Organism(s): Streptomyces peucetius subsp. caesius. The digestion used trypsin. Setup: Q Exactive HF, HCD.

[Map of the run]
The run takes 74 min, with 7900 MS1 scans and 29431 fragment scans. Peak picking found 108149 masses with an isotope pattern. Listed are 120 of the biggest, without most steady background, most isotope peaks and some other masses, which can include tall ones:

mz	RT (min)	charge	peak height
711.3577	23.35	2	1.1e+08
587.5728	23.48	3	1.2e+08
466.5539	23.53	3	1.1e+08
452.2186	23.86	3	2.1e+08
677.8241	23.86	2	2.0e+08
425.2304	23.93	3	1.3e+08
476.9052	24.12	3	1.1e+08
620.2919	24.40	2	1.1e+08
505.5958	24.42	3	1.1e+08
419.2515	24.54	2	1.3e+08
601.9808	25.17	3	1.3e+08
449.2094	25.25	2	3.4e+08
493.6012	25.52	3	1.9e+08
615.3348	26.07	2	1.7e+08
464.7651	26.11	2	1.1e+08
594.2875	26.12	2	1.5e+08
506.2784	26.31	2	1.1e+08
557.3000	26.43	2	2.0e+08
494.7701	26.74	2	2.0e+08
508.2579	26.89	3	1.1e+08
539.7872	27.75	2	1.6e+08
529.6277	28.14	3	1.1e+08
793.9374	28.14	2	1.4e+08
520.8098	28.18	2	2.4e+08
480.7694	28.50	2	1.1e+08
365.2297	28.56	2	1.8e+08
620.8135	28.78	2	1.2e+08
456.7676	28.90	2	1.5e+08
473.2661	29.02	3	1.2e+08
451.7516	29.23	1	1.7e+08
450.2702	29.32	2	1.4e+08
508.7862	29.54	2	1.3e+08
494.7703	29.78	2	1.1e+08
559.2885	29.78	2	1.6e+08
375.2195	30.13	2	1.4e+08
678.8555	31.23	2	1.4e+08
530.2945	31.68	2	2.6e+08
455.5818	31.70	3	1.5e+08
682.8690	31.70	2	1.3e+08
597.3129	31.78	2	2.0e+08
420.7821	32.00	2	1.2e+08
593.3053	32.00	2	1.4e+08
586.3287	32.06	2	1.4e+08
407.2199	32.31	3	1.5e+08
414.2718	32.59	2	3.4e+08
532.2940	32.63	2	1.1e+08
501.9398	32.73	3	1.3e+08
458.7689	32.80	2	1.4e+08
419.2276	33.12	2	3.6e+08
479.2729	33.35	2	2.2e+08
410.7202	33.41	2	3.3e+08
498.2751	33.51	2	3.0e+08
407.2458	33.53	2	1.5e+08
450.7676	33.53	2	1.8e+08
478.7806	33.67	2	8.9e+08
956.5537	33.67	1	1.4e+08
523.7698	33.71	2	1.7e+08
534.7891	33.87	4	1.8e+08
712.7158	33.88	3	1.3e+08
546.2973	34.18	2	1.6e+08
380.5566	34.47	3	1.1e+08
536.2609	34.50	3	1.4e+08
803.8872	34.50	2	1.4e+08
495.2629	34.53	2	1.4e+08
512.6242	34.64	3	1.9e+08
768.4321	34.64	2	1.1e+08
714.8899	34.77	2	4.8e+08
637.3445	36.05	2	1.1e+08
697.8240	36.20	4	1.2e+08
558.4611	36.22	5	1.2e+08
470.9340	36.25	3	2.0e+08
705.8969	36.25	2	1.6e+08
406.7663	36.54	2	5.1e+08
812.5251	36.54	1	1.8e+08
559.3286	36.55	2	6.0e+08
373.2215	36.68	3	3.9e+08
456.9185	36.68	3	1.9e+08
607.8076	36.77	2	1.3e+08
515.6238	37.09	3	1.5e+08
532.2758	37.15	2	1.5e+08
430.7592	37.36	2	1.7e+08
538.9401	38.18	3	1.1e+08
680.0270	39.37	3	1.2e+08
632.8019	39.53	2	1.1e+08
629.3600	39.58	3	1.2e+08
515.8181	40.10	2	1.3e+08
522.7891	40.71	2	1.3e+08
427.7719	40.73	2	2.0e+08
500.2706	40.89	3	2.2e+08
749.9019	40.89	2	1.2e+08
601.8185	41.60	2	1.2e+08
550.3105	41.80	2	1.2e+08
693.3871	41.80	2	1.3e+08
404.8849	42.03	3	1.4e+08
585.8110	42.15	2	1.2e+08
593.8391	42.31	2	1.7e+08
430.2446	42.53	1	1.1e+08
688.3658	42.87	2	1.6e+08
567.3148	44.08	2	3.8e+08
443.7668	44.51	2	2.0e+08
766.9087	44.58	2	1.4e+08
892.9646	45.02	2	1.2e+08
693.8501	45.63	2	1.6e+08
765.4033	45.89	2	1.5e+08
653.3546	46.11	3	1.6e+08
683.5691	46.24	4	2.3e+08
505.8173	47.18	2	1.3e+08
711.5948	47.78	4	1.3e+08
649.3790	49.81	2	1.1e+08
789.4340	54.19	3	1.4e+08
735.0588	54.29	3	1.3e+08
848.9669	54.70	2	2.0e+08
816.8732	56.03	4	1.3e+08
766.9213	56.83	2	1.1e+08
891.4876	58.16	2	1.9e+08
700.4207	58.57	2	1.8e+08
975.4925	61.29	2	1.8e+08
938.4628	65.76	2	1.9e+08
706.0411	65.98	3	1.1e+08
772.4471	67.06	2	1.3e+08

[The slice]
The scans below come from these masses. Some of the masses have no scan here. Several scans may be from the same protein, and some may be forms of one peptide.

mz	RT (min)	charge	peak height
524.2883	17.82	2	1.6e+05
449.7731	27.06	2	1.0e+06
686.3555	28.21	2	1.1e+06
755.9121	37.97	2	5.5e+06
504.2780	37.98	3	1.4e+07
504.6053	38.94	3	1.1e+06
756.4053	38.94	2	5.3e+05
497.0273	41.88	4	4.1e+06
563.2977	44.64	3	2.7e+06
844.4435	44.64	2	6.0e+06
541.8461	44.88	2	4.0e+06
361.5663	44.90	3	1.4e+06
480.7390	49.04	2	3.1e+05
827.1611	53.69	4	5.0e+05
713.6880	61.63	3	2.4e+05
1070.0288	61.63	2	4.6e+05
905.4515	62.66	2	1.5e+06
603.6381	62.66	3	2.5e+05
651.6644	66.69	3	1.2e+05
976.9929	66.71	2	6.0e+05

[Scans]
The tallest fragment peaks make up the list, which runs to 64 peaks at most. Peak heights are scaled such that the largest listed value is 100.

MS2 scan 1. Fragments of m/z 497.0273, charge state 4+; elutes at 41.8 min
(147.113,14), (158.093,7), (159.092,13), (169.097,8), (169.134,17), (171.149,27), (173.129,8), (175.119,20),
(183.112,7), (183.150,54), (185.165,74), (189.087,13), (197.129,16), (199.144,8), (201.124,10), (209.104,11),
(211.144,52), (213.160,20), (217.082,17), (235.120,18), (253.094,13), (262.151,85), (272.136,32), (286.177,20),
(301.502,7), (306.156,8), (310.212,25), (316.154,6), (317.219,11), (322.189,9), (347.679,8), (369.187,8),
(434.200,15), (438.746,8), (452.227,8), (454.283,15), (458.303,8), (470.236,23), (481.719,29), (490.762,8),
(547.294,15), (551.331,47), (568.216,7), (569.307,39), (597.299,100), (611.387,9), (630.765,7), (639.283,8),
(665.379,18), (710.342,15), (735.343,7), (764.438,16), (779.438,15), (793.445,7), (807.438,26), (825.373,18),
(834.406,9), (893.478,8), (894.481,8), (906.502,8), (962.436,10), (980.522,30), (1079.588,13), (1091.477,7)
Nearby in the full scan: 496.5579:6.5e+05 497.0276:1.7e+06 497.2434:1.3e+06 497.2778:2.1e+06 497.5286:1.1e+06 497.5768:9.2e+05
ID: RDPEVPLVVSEVNPHAVK [almost certain]
Source protein: Aspartate-semialdehyde dehydrogenase (asd, A0ABY6IJY3)
Explained peaks: 147.113: y1, 272.136: b2, 286.177: int. VVS, 306.156: int. PHA, 310.212: int. VPL, 316.154: int. VSE, 317.219: y3, 347.679: b6++, 369.187: b3, 454.283: y4, 490.762: y9++, 551.331: y5, 569.307: a5, 597.299: b5, 665.379: y6, 764.438: y7, 779.438: a7, 807.438: b7, 893.478: y8, 894.481: y8 isotope, 906.502: b8, 980.522: y9, 1079.588: y10
Probable second peptide in the scan: LVWEHDYLGDSR, charge 3, m/z 497.24; its peaks: 175.119: y1, 213.160: b2, 262.151: y2, 434.200: y4, 825.373: y7, 962.436: y8, 1091.477: y9

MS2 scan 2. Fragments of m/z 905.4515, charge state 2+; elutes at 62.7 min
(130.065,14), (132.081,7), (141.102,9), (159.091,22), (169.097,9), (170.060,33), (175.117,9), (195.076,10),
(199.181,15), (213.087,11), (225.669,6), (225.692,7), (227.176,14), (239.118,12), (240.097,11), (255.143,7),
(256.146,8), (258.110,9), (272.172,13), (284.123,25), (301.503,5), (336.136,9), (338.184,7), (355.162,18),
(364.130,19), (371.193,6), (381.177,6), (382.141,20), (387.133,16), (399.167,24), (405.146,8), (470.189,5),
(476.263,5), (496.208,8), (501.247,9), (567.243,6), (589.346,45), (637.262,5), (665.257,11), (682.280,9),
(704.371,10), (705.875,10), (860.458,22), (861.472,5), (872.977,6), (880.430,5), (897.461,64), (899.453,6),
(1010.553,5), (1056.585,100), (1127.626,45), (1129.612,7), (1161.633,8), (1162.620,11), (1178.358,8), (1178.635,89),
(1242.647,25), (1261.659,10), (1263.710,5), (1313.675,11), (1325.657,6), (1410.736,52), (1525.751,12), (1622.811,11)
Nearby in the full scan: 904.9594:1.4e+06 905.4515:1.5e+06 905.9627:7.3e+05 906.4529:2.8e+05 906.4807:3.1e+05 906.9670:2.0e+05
ID: WPDPADAPVGVDLGFPR picked at isotope +1 [almost certain]
Explained peaks: 141.102: int. PA-CO, 159.091: immonium W, 169.097: int. PA, 175.117: y1, 213.087: int. PD, 255.143: y2-NH3, 256.146: a2, 258.110: int. ADA, 272.172: y2, 284.123: int. DPA, 355.162: int. PADA, 371.193: int. VGVD, 381.177: int. PDPA, 399.167: b3, 476.263: y4, 567.243: int. PDPADA, 589.346: y5, 682.280: b6, 704.371: y6, 705.875: y14++, 860.458: y8, 1056.585: y10, 1127.626: y11, 1242.647: y12, 1313.675: y13, 1410.736: y14, 1525.751: y15, 1622.811: y16

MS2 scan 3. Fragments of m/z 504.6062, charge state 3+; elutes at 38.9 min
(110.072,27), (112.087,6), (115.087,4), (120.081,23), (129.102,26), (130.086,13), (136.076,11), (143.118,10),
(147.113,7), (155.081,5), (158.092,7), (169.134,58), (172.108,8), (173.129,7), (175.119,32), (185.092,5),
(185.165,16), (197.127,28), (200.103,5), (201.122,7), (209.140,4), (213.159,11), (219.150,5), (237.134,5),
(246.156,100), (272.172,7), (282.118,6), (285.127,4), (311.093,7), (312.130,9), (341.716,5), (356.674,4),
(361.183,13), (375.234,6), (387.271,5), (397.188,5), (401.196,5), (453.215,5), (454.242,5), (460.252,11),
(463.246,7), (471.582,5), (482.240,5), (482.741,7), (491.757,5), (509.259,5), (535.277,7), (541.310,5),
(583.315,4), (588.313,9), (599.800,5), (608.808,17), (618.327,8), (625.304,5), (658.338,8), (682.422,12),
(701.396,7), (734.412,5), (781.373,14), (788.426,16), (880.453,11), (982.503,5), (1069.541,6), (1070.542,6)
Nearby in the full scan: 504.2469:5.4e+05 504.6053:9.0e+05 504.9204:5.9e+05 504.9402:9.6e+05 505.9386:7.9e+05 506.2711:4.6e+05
ID: VPVFSGHSLQVN[+0.9840]AR [almost certain]
Source protein: Aspartate-semialdehyde dehydrogenase (asd, A0ABY6IJY3)
Explained peaks: 110.072: immonium H, 112.087: immonium R-NH3, 120.081: immonium F, 158.092: y1-NH3, 169.134: a2, 173.129: int. SL-CO, 175.119: y1, 197.127: b2, 201.122: int. SL, 246.156: y2, 282.118: int. SGH, 361.183: y3, 454.242: y8-H2O++, 460.252: y4, 463.246: y8++, 471.582: y13+++, 491.757: y9++, 535.277: y10++, 588.313: y5, 599.800: y11-H2O++, 608.808: y11++, 658.338: y12++, 701.396: y6, 788.426: y7, 982.503: y9, 1069.541: y10, 1070.542: y10 isotope

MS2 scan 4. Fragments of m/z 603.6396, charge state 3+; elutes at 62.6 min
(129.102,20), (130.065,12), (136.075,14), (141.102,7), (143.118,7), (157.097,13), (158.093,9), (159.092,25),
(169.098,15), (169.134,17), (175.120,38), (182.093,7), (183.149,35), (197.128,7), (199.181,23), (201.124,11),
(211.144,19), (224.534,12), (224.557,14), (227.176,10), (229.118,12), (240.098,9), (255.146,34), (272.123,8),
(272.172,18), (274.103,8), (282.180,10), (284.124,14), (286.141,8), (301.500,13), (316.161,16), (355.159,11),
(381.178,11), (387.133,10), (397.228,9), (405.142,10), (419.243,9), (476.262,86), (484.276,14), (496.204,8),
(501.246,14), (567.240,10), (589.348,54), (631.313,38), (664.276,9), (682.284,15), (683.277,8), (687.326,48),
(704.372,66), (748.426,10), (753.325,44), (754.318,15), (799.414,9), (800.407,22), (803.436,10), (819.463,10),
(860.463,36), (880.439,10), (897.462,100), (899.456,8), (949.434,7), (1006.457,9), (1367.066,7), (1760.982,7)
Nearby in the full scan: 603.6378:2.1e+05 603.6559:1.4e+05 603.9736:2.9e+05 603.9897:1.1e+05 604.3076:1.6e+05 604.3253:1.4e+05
ID: WPDPADAPVGVDLGFPR [almost certain]
Explained peaks: 158.093: y1-NH3, 159.092: immonium W, 175.120: y1, 255.146: y2-NH3, 272.123: int. GVD, 272.172: y2, 284.124: int. DPA, 286.141: int. DLG, 355.159: int. PADA, 381.178: int. PDPA, 419.243: y3, 476.262: y4, 496.204: int. PDPAD, 567.240: int. PDPADA, 589.348: y5, 664.276: b6-H2O, 682.284: b6, 704.372: y6, 753.325: b7, 803.436: y7, 860.463: y8, 949.434: b9, 1006.457: b10
Probable second peptide in the scan: LLEQM[+15.9949]PAIPLWYYR, charge 3, m/z 603.66; its peaks: 227.176: b2, 484.276: b4, 501.246: y3, 631.313: b5, 687.326: y4, 800.407: y5, 897.462: y6

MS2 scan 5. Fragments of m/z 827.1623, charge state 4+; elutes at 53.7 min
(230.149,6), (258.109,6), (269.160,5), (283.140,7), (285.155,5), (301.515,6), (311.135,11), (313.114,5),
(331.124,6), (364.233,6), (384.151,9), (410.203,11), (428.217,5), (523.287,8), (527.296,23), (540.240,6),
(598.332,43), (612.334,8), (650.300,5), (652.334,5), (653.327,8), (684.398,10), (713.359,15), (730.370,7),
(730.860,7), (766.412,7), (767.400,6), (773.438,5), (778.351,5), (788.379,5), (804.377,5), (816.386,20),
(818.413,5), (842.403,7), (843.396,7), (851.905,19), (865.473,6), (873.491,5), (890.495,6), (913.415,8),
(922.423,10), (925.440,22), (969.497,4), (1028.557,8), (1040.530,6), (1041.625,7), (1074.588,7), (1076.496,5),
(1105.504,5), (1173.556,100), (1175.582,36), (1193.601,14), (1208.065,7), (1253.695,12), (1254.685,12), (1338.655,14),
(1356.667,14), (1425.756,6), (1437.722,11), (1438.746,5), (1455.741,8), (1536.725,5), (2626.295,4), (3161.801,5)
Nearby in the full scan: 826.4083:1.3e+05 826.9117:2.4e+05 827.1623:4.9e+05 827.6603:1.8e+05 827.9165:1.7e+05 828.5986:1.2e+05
ID: EAGAVLLHVSTDYVFAGDGTKPYAEDAPTGPR picked at isotope +1 [highly likely]
Explained peaks: 230.149: int. TK, 258.109: b3, 311.135: b4-H2O, 331.124: int. GDGT, 364.233: int. LLH, 410.203: b5-H2O, 428.217: b5, 523.287: b6-H2O, 527.296: y5, 598.332: y6, 713.359: y7, 730.370: y14++, 773.438: b8-H2O, 816.386: y16++, 842.403: y8, 843.396: y17-NH3++, 851.905: y17++, 890.495: b9, 925.440: y18++, 1076.496: y10, 1105.504: y21-NH3++, 1173.556: y11, 1193.601: b12, 1208.065: y23++, 1338.655: b13-H2O, 1356.667: b13, 1437.722: b14-H2O, 1455.741: b14

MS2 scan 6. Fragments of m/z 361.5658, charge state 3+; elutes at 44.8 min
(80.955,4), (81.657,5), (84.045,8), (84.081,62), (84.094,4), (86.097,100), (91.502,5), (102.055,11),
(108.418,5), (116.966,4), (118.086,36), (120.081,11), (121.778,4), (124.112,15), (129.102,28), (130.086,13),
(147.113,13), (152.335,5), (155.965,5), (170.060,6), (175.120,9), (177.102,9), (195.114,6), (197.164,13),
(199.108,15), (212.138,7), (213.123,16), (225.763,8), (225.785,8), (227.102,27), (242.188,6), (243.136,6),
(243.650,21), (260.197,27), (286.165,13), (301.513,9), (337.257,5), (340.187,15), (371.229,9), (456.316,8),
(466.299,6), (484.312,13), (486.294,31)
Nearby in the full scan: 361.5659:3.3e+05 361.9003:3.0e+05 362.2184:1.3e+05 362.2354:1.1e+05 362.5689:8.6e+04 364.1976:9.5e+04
ID: KILEIPELK [almost certain]
Source protein: Aspartate-semialdehyde dehydrogenase (asd, A0ABY6IJY3)
Explained peaks: 84.045: immonium E-H2O, 84.081: immonium K-NH3, 86.097: immonium L/I, 102.055: immonium E, 129.102: y1-H2O, 130.086: y1-NH3, 147.113: y1, 242.188: b2, 243.650: y4++, 260.197: y2, 337.257: b3-H2O, 340.187: int. EIP, 371.229: y3-H2O, 456.316: a4, 466.299: b4-H2O, 484.312: b4, 486.294: y4

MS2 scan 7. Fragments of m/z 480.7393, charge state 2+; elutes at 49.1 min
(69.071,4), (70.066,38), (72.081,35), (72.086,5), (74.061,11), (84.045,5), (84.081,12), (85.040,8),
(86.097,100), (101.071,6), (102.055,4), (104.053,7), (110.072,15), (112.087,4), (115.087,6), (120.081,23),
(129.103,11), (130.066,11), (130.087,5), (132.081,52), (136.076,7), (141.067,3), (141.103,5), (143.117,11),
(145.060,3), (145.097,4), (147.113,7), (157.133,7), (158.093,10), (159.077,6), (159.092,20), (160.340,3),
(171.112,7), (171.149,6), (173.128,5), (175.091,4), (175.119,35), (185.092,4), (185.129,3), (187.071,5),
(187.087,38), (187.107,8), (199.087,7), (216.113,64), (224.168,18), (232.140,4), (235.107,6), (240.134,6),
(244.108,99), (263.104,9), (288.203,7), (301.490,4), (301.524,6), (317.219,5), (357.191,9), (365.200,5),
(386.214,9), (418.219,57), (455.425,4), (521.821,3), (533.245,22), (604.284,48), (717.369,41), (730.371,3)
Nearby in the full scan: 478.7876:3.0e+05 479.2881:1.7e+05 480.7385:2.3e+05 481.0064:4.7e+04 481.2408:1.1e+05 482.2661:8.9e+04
ID: GWLADGWR [highly likely]
Source protein: Transcription-repair-coupling factor (mfd, A0ABY6I6C4)
Explained peaks: 86.097: immonium L/I, 112.087: immonium R-NH3, 157.133: int. LA-CO, 158.093: y1-NH3, 159.077: int. AD-CO, 159.092: immonium W, 175.119: y1, 185.129: int. LA, 187.071: int. AD, 216.113: a2, 244.108: b2, 357.191: b3, 418.219: y3, 533.245: y4, 604.284: y5, 717.369: y6

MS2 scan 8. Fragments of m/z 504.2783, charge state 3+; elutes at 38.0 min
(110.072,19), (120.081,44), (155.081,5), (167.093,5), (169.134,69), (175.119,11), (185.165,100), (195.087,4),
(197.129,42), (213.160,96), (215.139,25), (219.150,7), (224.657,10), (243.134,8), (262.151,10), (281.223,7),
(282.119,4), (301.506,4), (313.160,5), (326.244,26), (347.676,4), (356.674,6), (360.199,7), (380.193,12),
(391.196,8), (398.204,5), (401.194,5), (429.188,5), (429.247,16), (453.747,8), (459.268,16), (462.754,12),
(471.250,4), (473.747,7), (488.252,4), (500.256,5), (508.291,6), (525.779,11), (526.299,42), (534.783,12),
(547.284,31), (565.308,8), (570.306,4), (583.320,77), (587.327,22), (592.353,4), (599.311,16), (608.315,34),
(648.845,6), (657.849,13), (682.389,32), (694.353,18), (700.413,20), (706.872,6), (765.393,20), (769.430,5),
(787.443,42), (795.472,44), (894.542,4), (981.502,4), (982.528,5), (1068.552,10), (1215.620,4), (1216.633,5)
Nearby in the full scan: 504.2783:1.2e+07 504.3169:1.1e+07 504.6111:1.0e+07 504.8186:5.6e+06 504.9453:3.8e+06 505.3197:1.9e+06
Compared with scan 3, this peptide measures about 0.98 Da lighter. Recurring here: scan 3's b2 and y1. Shifted by that mass: scan 3's y3 to 360.199, y4 to 459.268, y6 to 700.413, y7 to 787.443, y10 to 1068.552.
ID: VPVFSGHSLQVNAR [almost certain]
Source protein: Aspartate-semialdehyde dehydrogenase (asd, A0ABY6IJY3)
Explained peaks: 110.072: immonium H, 120.081: immonium F, 169.134: a2, 175.119: y1, 197.129: b2, 282.119: int. SGH, 360.199: y3, 391.196: int. VFSG, 429.188: int. FSGH, 453.747: b9-H2O++, 459.268: y4, 462.754: b9++, 471.250: y13+++, 488.252: int. PVFSG, 525.779: y10-H2O++, 534.783: y10++, 570.306: y5-NH3, 587.327: b6, 599.311: y11-H2O++, 608.315: y11++, 648.845: y12-H2O++, 657.849: y12++, 700.413: y6, 769.430: y7-H2O, 787.443: y7, 1068.552: y10, 1215.620: y11, 1216.633: y11 isotope
Probable second peptide in the scan: IVLVGPPGAGK, charge 2, m/z 504.32; its peaks: 213.160: b2, 326.244: b3, 429.247: y5, 526.299: y6, 583.320: y7, 682.389: y8, 795.472: y9, 894.542: y10

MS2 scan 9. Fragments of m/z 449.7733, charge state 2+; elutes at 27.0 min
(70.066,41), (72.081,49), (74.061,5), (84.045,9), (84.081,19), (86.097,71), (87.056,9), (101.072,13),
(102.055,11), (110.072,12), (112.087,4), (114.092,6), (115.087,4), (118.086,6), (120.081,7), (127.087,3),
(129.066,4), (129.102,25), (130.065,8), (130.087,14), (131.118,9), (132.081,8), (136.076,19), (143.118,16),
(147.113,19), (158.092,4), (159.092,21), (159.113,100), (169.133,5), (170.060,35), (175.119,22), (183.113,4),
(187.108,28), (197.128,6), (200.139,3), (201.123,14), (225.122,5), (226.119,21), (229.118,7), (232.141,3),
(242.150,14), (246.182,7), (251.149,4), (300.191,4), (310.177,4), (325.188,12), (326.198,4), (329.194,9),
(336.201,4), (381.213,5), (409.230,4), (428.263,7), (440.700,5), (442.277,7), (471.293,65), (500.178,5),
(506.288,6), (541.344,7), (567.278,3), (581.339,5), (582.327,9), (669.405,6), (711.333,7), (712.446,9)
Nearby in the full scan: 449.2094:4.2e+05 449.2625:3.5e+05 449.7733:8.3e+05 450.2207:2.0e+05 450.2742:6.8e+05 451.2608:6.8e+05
ID: SVLQPQVK [almost certain]
Source protein: Transcription-repair-coupling factor (mfd, A0ABY6I6C4)
Explained peaks: 70.066: immonium P, 72.081: immonium V, 84.045: immonium Q-NH3, 84.081: immonium K-NH3, 86.097: immonium L/I, 101.072: immonium Q, 129.102: y1-H2O, 130.087: y1-NH3, 147.113: y1, 159.113: a2, 187.108: b2, 226.119: int. QP, 242.150: int. LQ, 246.182: y2, 300.191: b3, 325.188: int. PQV, 471.293: y4, 582.327: y5-NH3

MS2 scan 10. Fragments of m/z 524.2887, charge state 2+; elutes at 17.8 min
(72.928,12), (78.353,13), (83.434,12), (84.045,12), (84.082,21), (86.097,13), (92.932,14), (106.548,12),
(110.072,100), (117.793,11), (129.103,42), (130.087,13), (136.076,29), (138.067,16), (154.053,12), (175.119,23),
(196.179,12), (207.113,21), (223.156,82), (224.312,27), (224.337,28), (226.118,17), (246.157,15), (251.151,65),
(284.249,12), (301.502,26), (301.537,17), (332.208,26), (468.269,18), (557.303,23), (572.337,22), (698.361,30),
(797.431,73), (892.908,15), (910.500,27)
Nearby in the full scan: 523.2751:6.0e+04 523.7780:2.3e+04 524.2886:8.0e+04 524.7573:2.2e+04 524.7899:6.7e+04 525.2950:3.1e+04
ID: HLVTEHGVR [almost certain]
Explained peaks: 84.045: immonium E-H2O, 86.097: immonium L/I, 110.072: immonium H, 175.119: y1, 223.156: a2, 251.151: b2, 332.208: b3-H2O, 468.269: y4, 698.361: y6, 797.431: y7

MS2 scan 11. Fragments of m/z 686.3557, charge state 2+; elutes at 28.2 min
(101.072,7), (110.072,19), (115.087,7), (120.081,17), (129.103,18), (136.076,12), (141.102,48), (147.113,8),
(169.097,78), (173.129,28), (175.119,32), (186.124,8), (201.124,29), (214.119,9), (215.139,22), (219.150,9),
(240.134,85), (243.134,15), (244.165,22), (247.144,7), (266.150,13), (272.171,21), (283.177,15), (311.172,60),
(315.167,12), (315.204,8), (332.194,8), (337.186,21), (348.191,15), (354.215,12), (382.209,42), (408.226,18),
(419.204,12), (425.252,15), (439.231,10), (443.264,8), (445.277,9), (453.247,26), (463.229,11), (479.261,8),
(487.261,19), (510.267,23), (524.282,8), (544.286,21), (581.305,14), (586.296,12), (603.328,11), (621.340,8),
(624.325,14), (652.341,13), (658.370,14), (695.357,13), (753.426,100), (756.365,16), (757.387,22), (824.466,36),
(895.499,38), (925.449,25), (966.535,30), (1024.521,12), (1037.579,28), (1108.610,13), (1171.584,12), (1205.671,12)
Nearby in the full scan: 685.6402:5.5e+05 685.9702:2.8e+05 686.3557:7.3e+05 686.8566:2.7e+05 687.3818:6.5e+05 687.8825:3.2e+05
ID: TVFVTEAHGPASR [almost certain]
Source protein: Transcription-repair-coupling factor (mfd, A0ABY6I6C4)
Explained peaks: 110.072: immonium H, 120.081: immonium F, 173.129: a2, 175.119: y1, 201.124: b2, 348.191: b3, 463.229: y9++, 487.261: y5, 586.296: y11++, 624.325: y6, 695.357: y7, 925.449: y9, 1024.521: y10, 1171.584: y11

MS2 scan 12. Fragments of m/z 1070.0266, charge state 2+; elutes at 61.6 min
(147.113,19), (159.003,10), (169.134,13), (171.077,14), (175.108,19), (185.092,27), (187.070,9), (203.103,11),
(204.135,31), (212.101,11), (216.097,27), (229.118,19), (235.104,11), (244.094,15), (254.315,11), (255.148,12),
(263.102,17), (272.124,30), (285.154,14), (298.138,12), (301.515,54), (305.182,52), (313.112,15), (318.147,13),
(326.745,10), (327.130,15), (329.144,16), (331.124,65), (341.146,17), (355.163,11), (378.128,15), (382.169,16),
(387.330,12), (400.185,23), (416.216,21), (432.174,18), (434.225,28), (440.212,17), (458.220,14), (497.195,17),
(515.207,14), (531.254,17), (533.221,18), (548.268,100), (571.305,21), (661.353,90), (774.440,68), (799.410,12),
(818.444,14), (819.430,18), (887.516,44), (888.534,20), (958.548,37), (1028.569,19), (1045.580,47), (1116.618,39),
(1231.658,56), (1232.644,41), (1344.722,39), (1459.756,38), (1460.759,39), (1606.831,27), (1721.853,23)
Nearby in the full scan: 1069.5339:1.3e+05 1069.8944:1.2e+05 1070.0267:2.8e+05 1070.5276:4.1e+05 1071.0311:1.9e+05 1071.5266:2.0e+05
ID: TTSGADFDLDASALLLNETGK [almost certain]
Source protein: TerD family protein (OGH68_03845, A0ABY6I3U0)
Explained peaks: 147.113: y1, 175.108: a2, 185.092: b2-H2O, 187.070: int. AD, 203.103: b2, 204.135: y2, 216.097: int. SGA, 229.118: int. DL, 244.094: int. NE, 263.102: int. DF, 272.124: b3-H2O, 305.182: y3, 329.144: b4-H2O, 331.124: int. SGAD, 378.128: int. DFD, 400.185: b5-H2O, 416.216: y4-H2O, 434.225: y4, 515.207: b6-H2O, 533.221: b6, 548.268: y5, 661.353: y6, 774.440: y7, 887.516: y8, 958.548: y9, 1028.569: y10-NH3, 1045.580: y10, 1116.618: y11, 1231.658: y12, 1344.722: y13, 1459.756: y14, 1460.759: y14 isotope, 1606.831: y15, 1721.853: y16

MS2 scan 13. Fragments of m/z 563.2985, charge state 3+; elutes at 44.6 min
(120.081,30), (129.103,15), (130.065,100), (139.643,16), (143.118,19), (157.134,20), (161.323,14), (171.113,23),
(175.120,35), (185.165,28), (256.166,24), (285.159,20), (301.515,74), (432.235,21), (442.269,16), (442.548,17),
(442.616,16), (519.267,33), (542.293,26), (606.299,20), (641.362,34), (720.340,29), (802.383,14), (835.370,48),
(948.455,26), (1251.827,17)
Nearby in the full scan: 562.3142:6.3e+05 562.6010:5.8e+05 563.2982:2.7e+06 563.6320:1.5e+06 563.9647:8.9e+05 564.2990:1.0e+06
ID: VASQGVVVIDNSSAWR [almost certain]
Source protein: Aspartate-semialdehyde dehydrogenase (asd, A0ABY6IJY3)
Explained peaks: 143.118: a2, 171.113: b2, 175.120: y1, 256.166: int. GVV, 432.235: y3, 519.267: y4, 542.293: b6, 606.299: y5, 641.362: b7, 720.340: y6, 835.370: y7, 948.455: y8

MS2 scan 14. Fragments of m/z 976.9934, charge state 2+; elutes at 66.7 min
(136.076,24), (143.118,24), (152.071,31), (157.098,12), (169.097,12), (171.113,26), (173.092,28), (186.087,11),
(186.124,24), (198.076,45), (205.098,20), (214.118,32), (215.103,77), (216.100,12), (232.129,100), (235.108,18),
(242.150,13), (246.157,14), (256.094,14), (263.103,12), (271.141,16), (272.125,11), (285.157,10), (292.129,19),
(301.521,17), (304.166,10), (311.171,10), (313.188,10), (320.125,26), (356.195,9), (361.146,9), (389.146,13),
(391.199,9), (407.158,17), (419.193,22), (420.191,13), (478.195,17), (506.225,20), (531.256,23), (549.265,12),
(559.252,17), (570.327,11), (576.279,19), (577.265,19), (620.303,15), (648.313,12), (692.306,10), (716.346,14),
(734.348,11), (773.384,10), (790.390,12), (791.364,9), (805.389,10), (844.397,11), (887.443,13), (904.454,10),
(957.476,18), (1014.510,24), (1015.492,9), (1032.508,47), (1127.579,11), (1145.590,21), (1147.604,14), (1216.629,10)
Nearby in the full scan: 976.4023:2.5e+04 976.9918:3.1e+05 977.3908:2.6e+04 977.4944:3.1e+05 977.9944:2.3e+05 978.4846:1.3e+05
ID: AVGQGYASGLAGIASDFGVNV [almost certain]
Source protein: TerD family protein (OGH68_03845, A0ABY6I3U0)
Explained peaks: 136.076: immonium Y, 143.118: a2, 157.098: int. VG, 171.113: b2, 186.087: int. GQ, 205.098: int. FG, 214.118: y2-H2O, 215.103: y2-NH3, 216.100: int. ASG, 232.129: y2, 235.108: int. YA, 242.150: int. GLA, 263.103: int. DF, 271.141: int. GVN, 285.157: int. VGQ, 292.129: int. GYA, 304.166: int. FGV, 313.188: y3-H2O, 320.125: int. DFG, 356.195: b4, 407.158: int. SDFG, 419.193: int. DFGV, 420.191: int. QGYA, 559.252: b6-NH3, 576.279: b6, 716.346: b8-H2O, 734.348: b8, 791.364: b9, 887.443: b10-NH3, 904.454: b10, 957.476: b11-H2O, 1014.510: b12-H2O, 1015.492: b12-NH3, 1032.508: b12, 1127.579: b13-H2O, 1145.590: b13, 1216.629: b14

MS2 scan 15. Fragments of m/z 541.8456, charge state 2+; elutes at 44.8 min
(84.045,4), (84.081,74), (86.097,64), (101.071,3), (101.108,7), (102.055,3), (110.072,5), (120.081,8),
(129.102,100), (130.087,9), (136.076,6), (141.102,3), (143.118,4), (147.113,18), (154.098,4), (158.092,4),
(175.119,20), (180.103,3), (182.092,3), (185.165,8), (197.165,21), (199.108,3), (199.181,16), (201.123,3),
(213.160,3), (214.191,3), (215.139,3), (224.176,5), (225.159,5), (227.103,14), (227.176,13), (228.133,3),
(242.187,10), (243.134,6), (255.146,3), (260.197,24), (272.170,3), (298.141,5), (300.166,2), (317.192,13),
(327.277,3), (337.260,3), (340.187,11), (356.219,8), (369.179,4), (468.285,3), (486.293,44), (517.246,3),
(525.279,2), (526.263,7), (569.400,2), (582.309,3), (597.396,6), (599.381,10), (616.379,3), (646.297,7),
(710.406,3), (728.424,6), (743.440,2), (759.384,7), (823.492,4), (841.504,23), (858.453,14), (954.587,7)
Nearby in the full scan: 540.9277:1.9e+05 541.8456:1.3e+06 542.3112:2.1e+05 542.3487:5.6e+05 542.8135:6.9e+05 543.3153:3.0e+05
The same neutral mass as scan 6, at another charge and at about the same time. Recurring here: that scan's b2, y1, y2 and y4.
ID: KILEIPELK [almost certain]
Source protein: Aspartate-semialdehyde dehydrogenase (asd, A0ABY6IJY3)
Explained peaks: 84.045: immonium E-H2O, 84.081: immonium K-NH3, 86.097: immonium L/I, 101.108: a1, 102.055: immonium E, 129.102: y1-H2O, 130.087: y1-NH3, 147.113: y1, 214.191: a2, 224.176: b2-H2O, 225.159: b2-NH3, 242.187: b2, 260.197: y2, 327.277: a3, 337.260: b3-H2O, 340.187: int. EIP, 356.219: int. ILE, 468.285: y4-H2O, 486.293: y4, 569.400: a5, 597.396: b5, 599.381: y5, 710.406: y6-H2O, 728.424: y6, 823.492: b7, 841.504: y7, 954.587: y8

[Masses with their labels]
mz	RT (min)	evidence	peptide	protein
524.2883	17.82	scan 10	HLVTEHGVR	-
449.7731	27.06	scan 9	SVLQPQVK	mfd
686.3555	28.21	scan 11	TVFVTEAHGPASR	mfd
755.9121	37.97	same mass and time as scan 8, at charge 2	VPVFSGHSLQVNAR	asd
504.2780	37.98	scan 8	VPVFSGHSLQVNAR	asd
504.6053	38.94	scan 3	VPVFSGHSLQVN[+0.9840]AR	asd
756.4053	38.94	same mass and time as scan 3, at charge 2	VPVFSGHSLQVN[+0.9840]AR	asd
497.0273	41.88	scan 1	RDPEVPLVVSEVNPHAVK	asd
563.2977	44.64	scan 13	VASQGVVVIDNSSAWR	asd
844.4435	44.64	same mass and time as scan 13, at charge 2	VASQGVVVIDNSSAWR	asd
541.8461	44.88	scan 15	KILEIPELK	asd
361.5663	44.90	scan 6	KILEIPELK	asd
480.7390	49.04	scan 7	GWLADGWR	mfd
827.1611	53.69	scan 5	EAGAVLLHVSTDYVFAGDGTKPYAEDAPTGPR picked at isotope +1	-
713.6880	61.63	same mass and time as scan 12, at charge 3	TTSGADFDLDASALLLNETGK	TerD family protein (A0ABY6I3U0)
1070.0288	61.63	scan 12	TTSGADFDLDASALLLNETGK	TerD family protein (A0ABY6I3U0)
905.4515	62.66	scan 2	WPDPADAPVGVDLGFPR picked at isotope +1	-
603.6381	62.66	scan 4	WPDPADAPVGVDLGFPR	-
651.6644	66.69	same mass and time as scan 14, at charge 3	AVGQGYASGLAGIASDFGVNV	TerD family protein (A0ABY6I3U0)
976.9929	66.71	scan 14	AVGQGYASGLAGIASDFGVNV	TerD family protein (A0ABY6I3U0)

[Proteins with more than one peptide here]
- Scans 1, 3, 6, 8, 13 and 15: 4 peptides of Aspartate-semialdehyde dehydrogenase (asd, A0ABY6IJY3). These scans cover residues 82-115, 231-239 and 247-260 of its 342 residues.
- Scans 7, 9 and 11: 3 peptides of Transcription-repair-coupling factor (mfd, A0ABY6I6C4). These scans cover residues 134-141 and 402-422 of its 1177 residues.
- Scans 12 and 14: 2 peptides of TerD family protein (OGH68_03845, A0ABY6I3U0). These scans cover residues 33-53 and 171-191 of its 191 residues.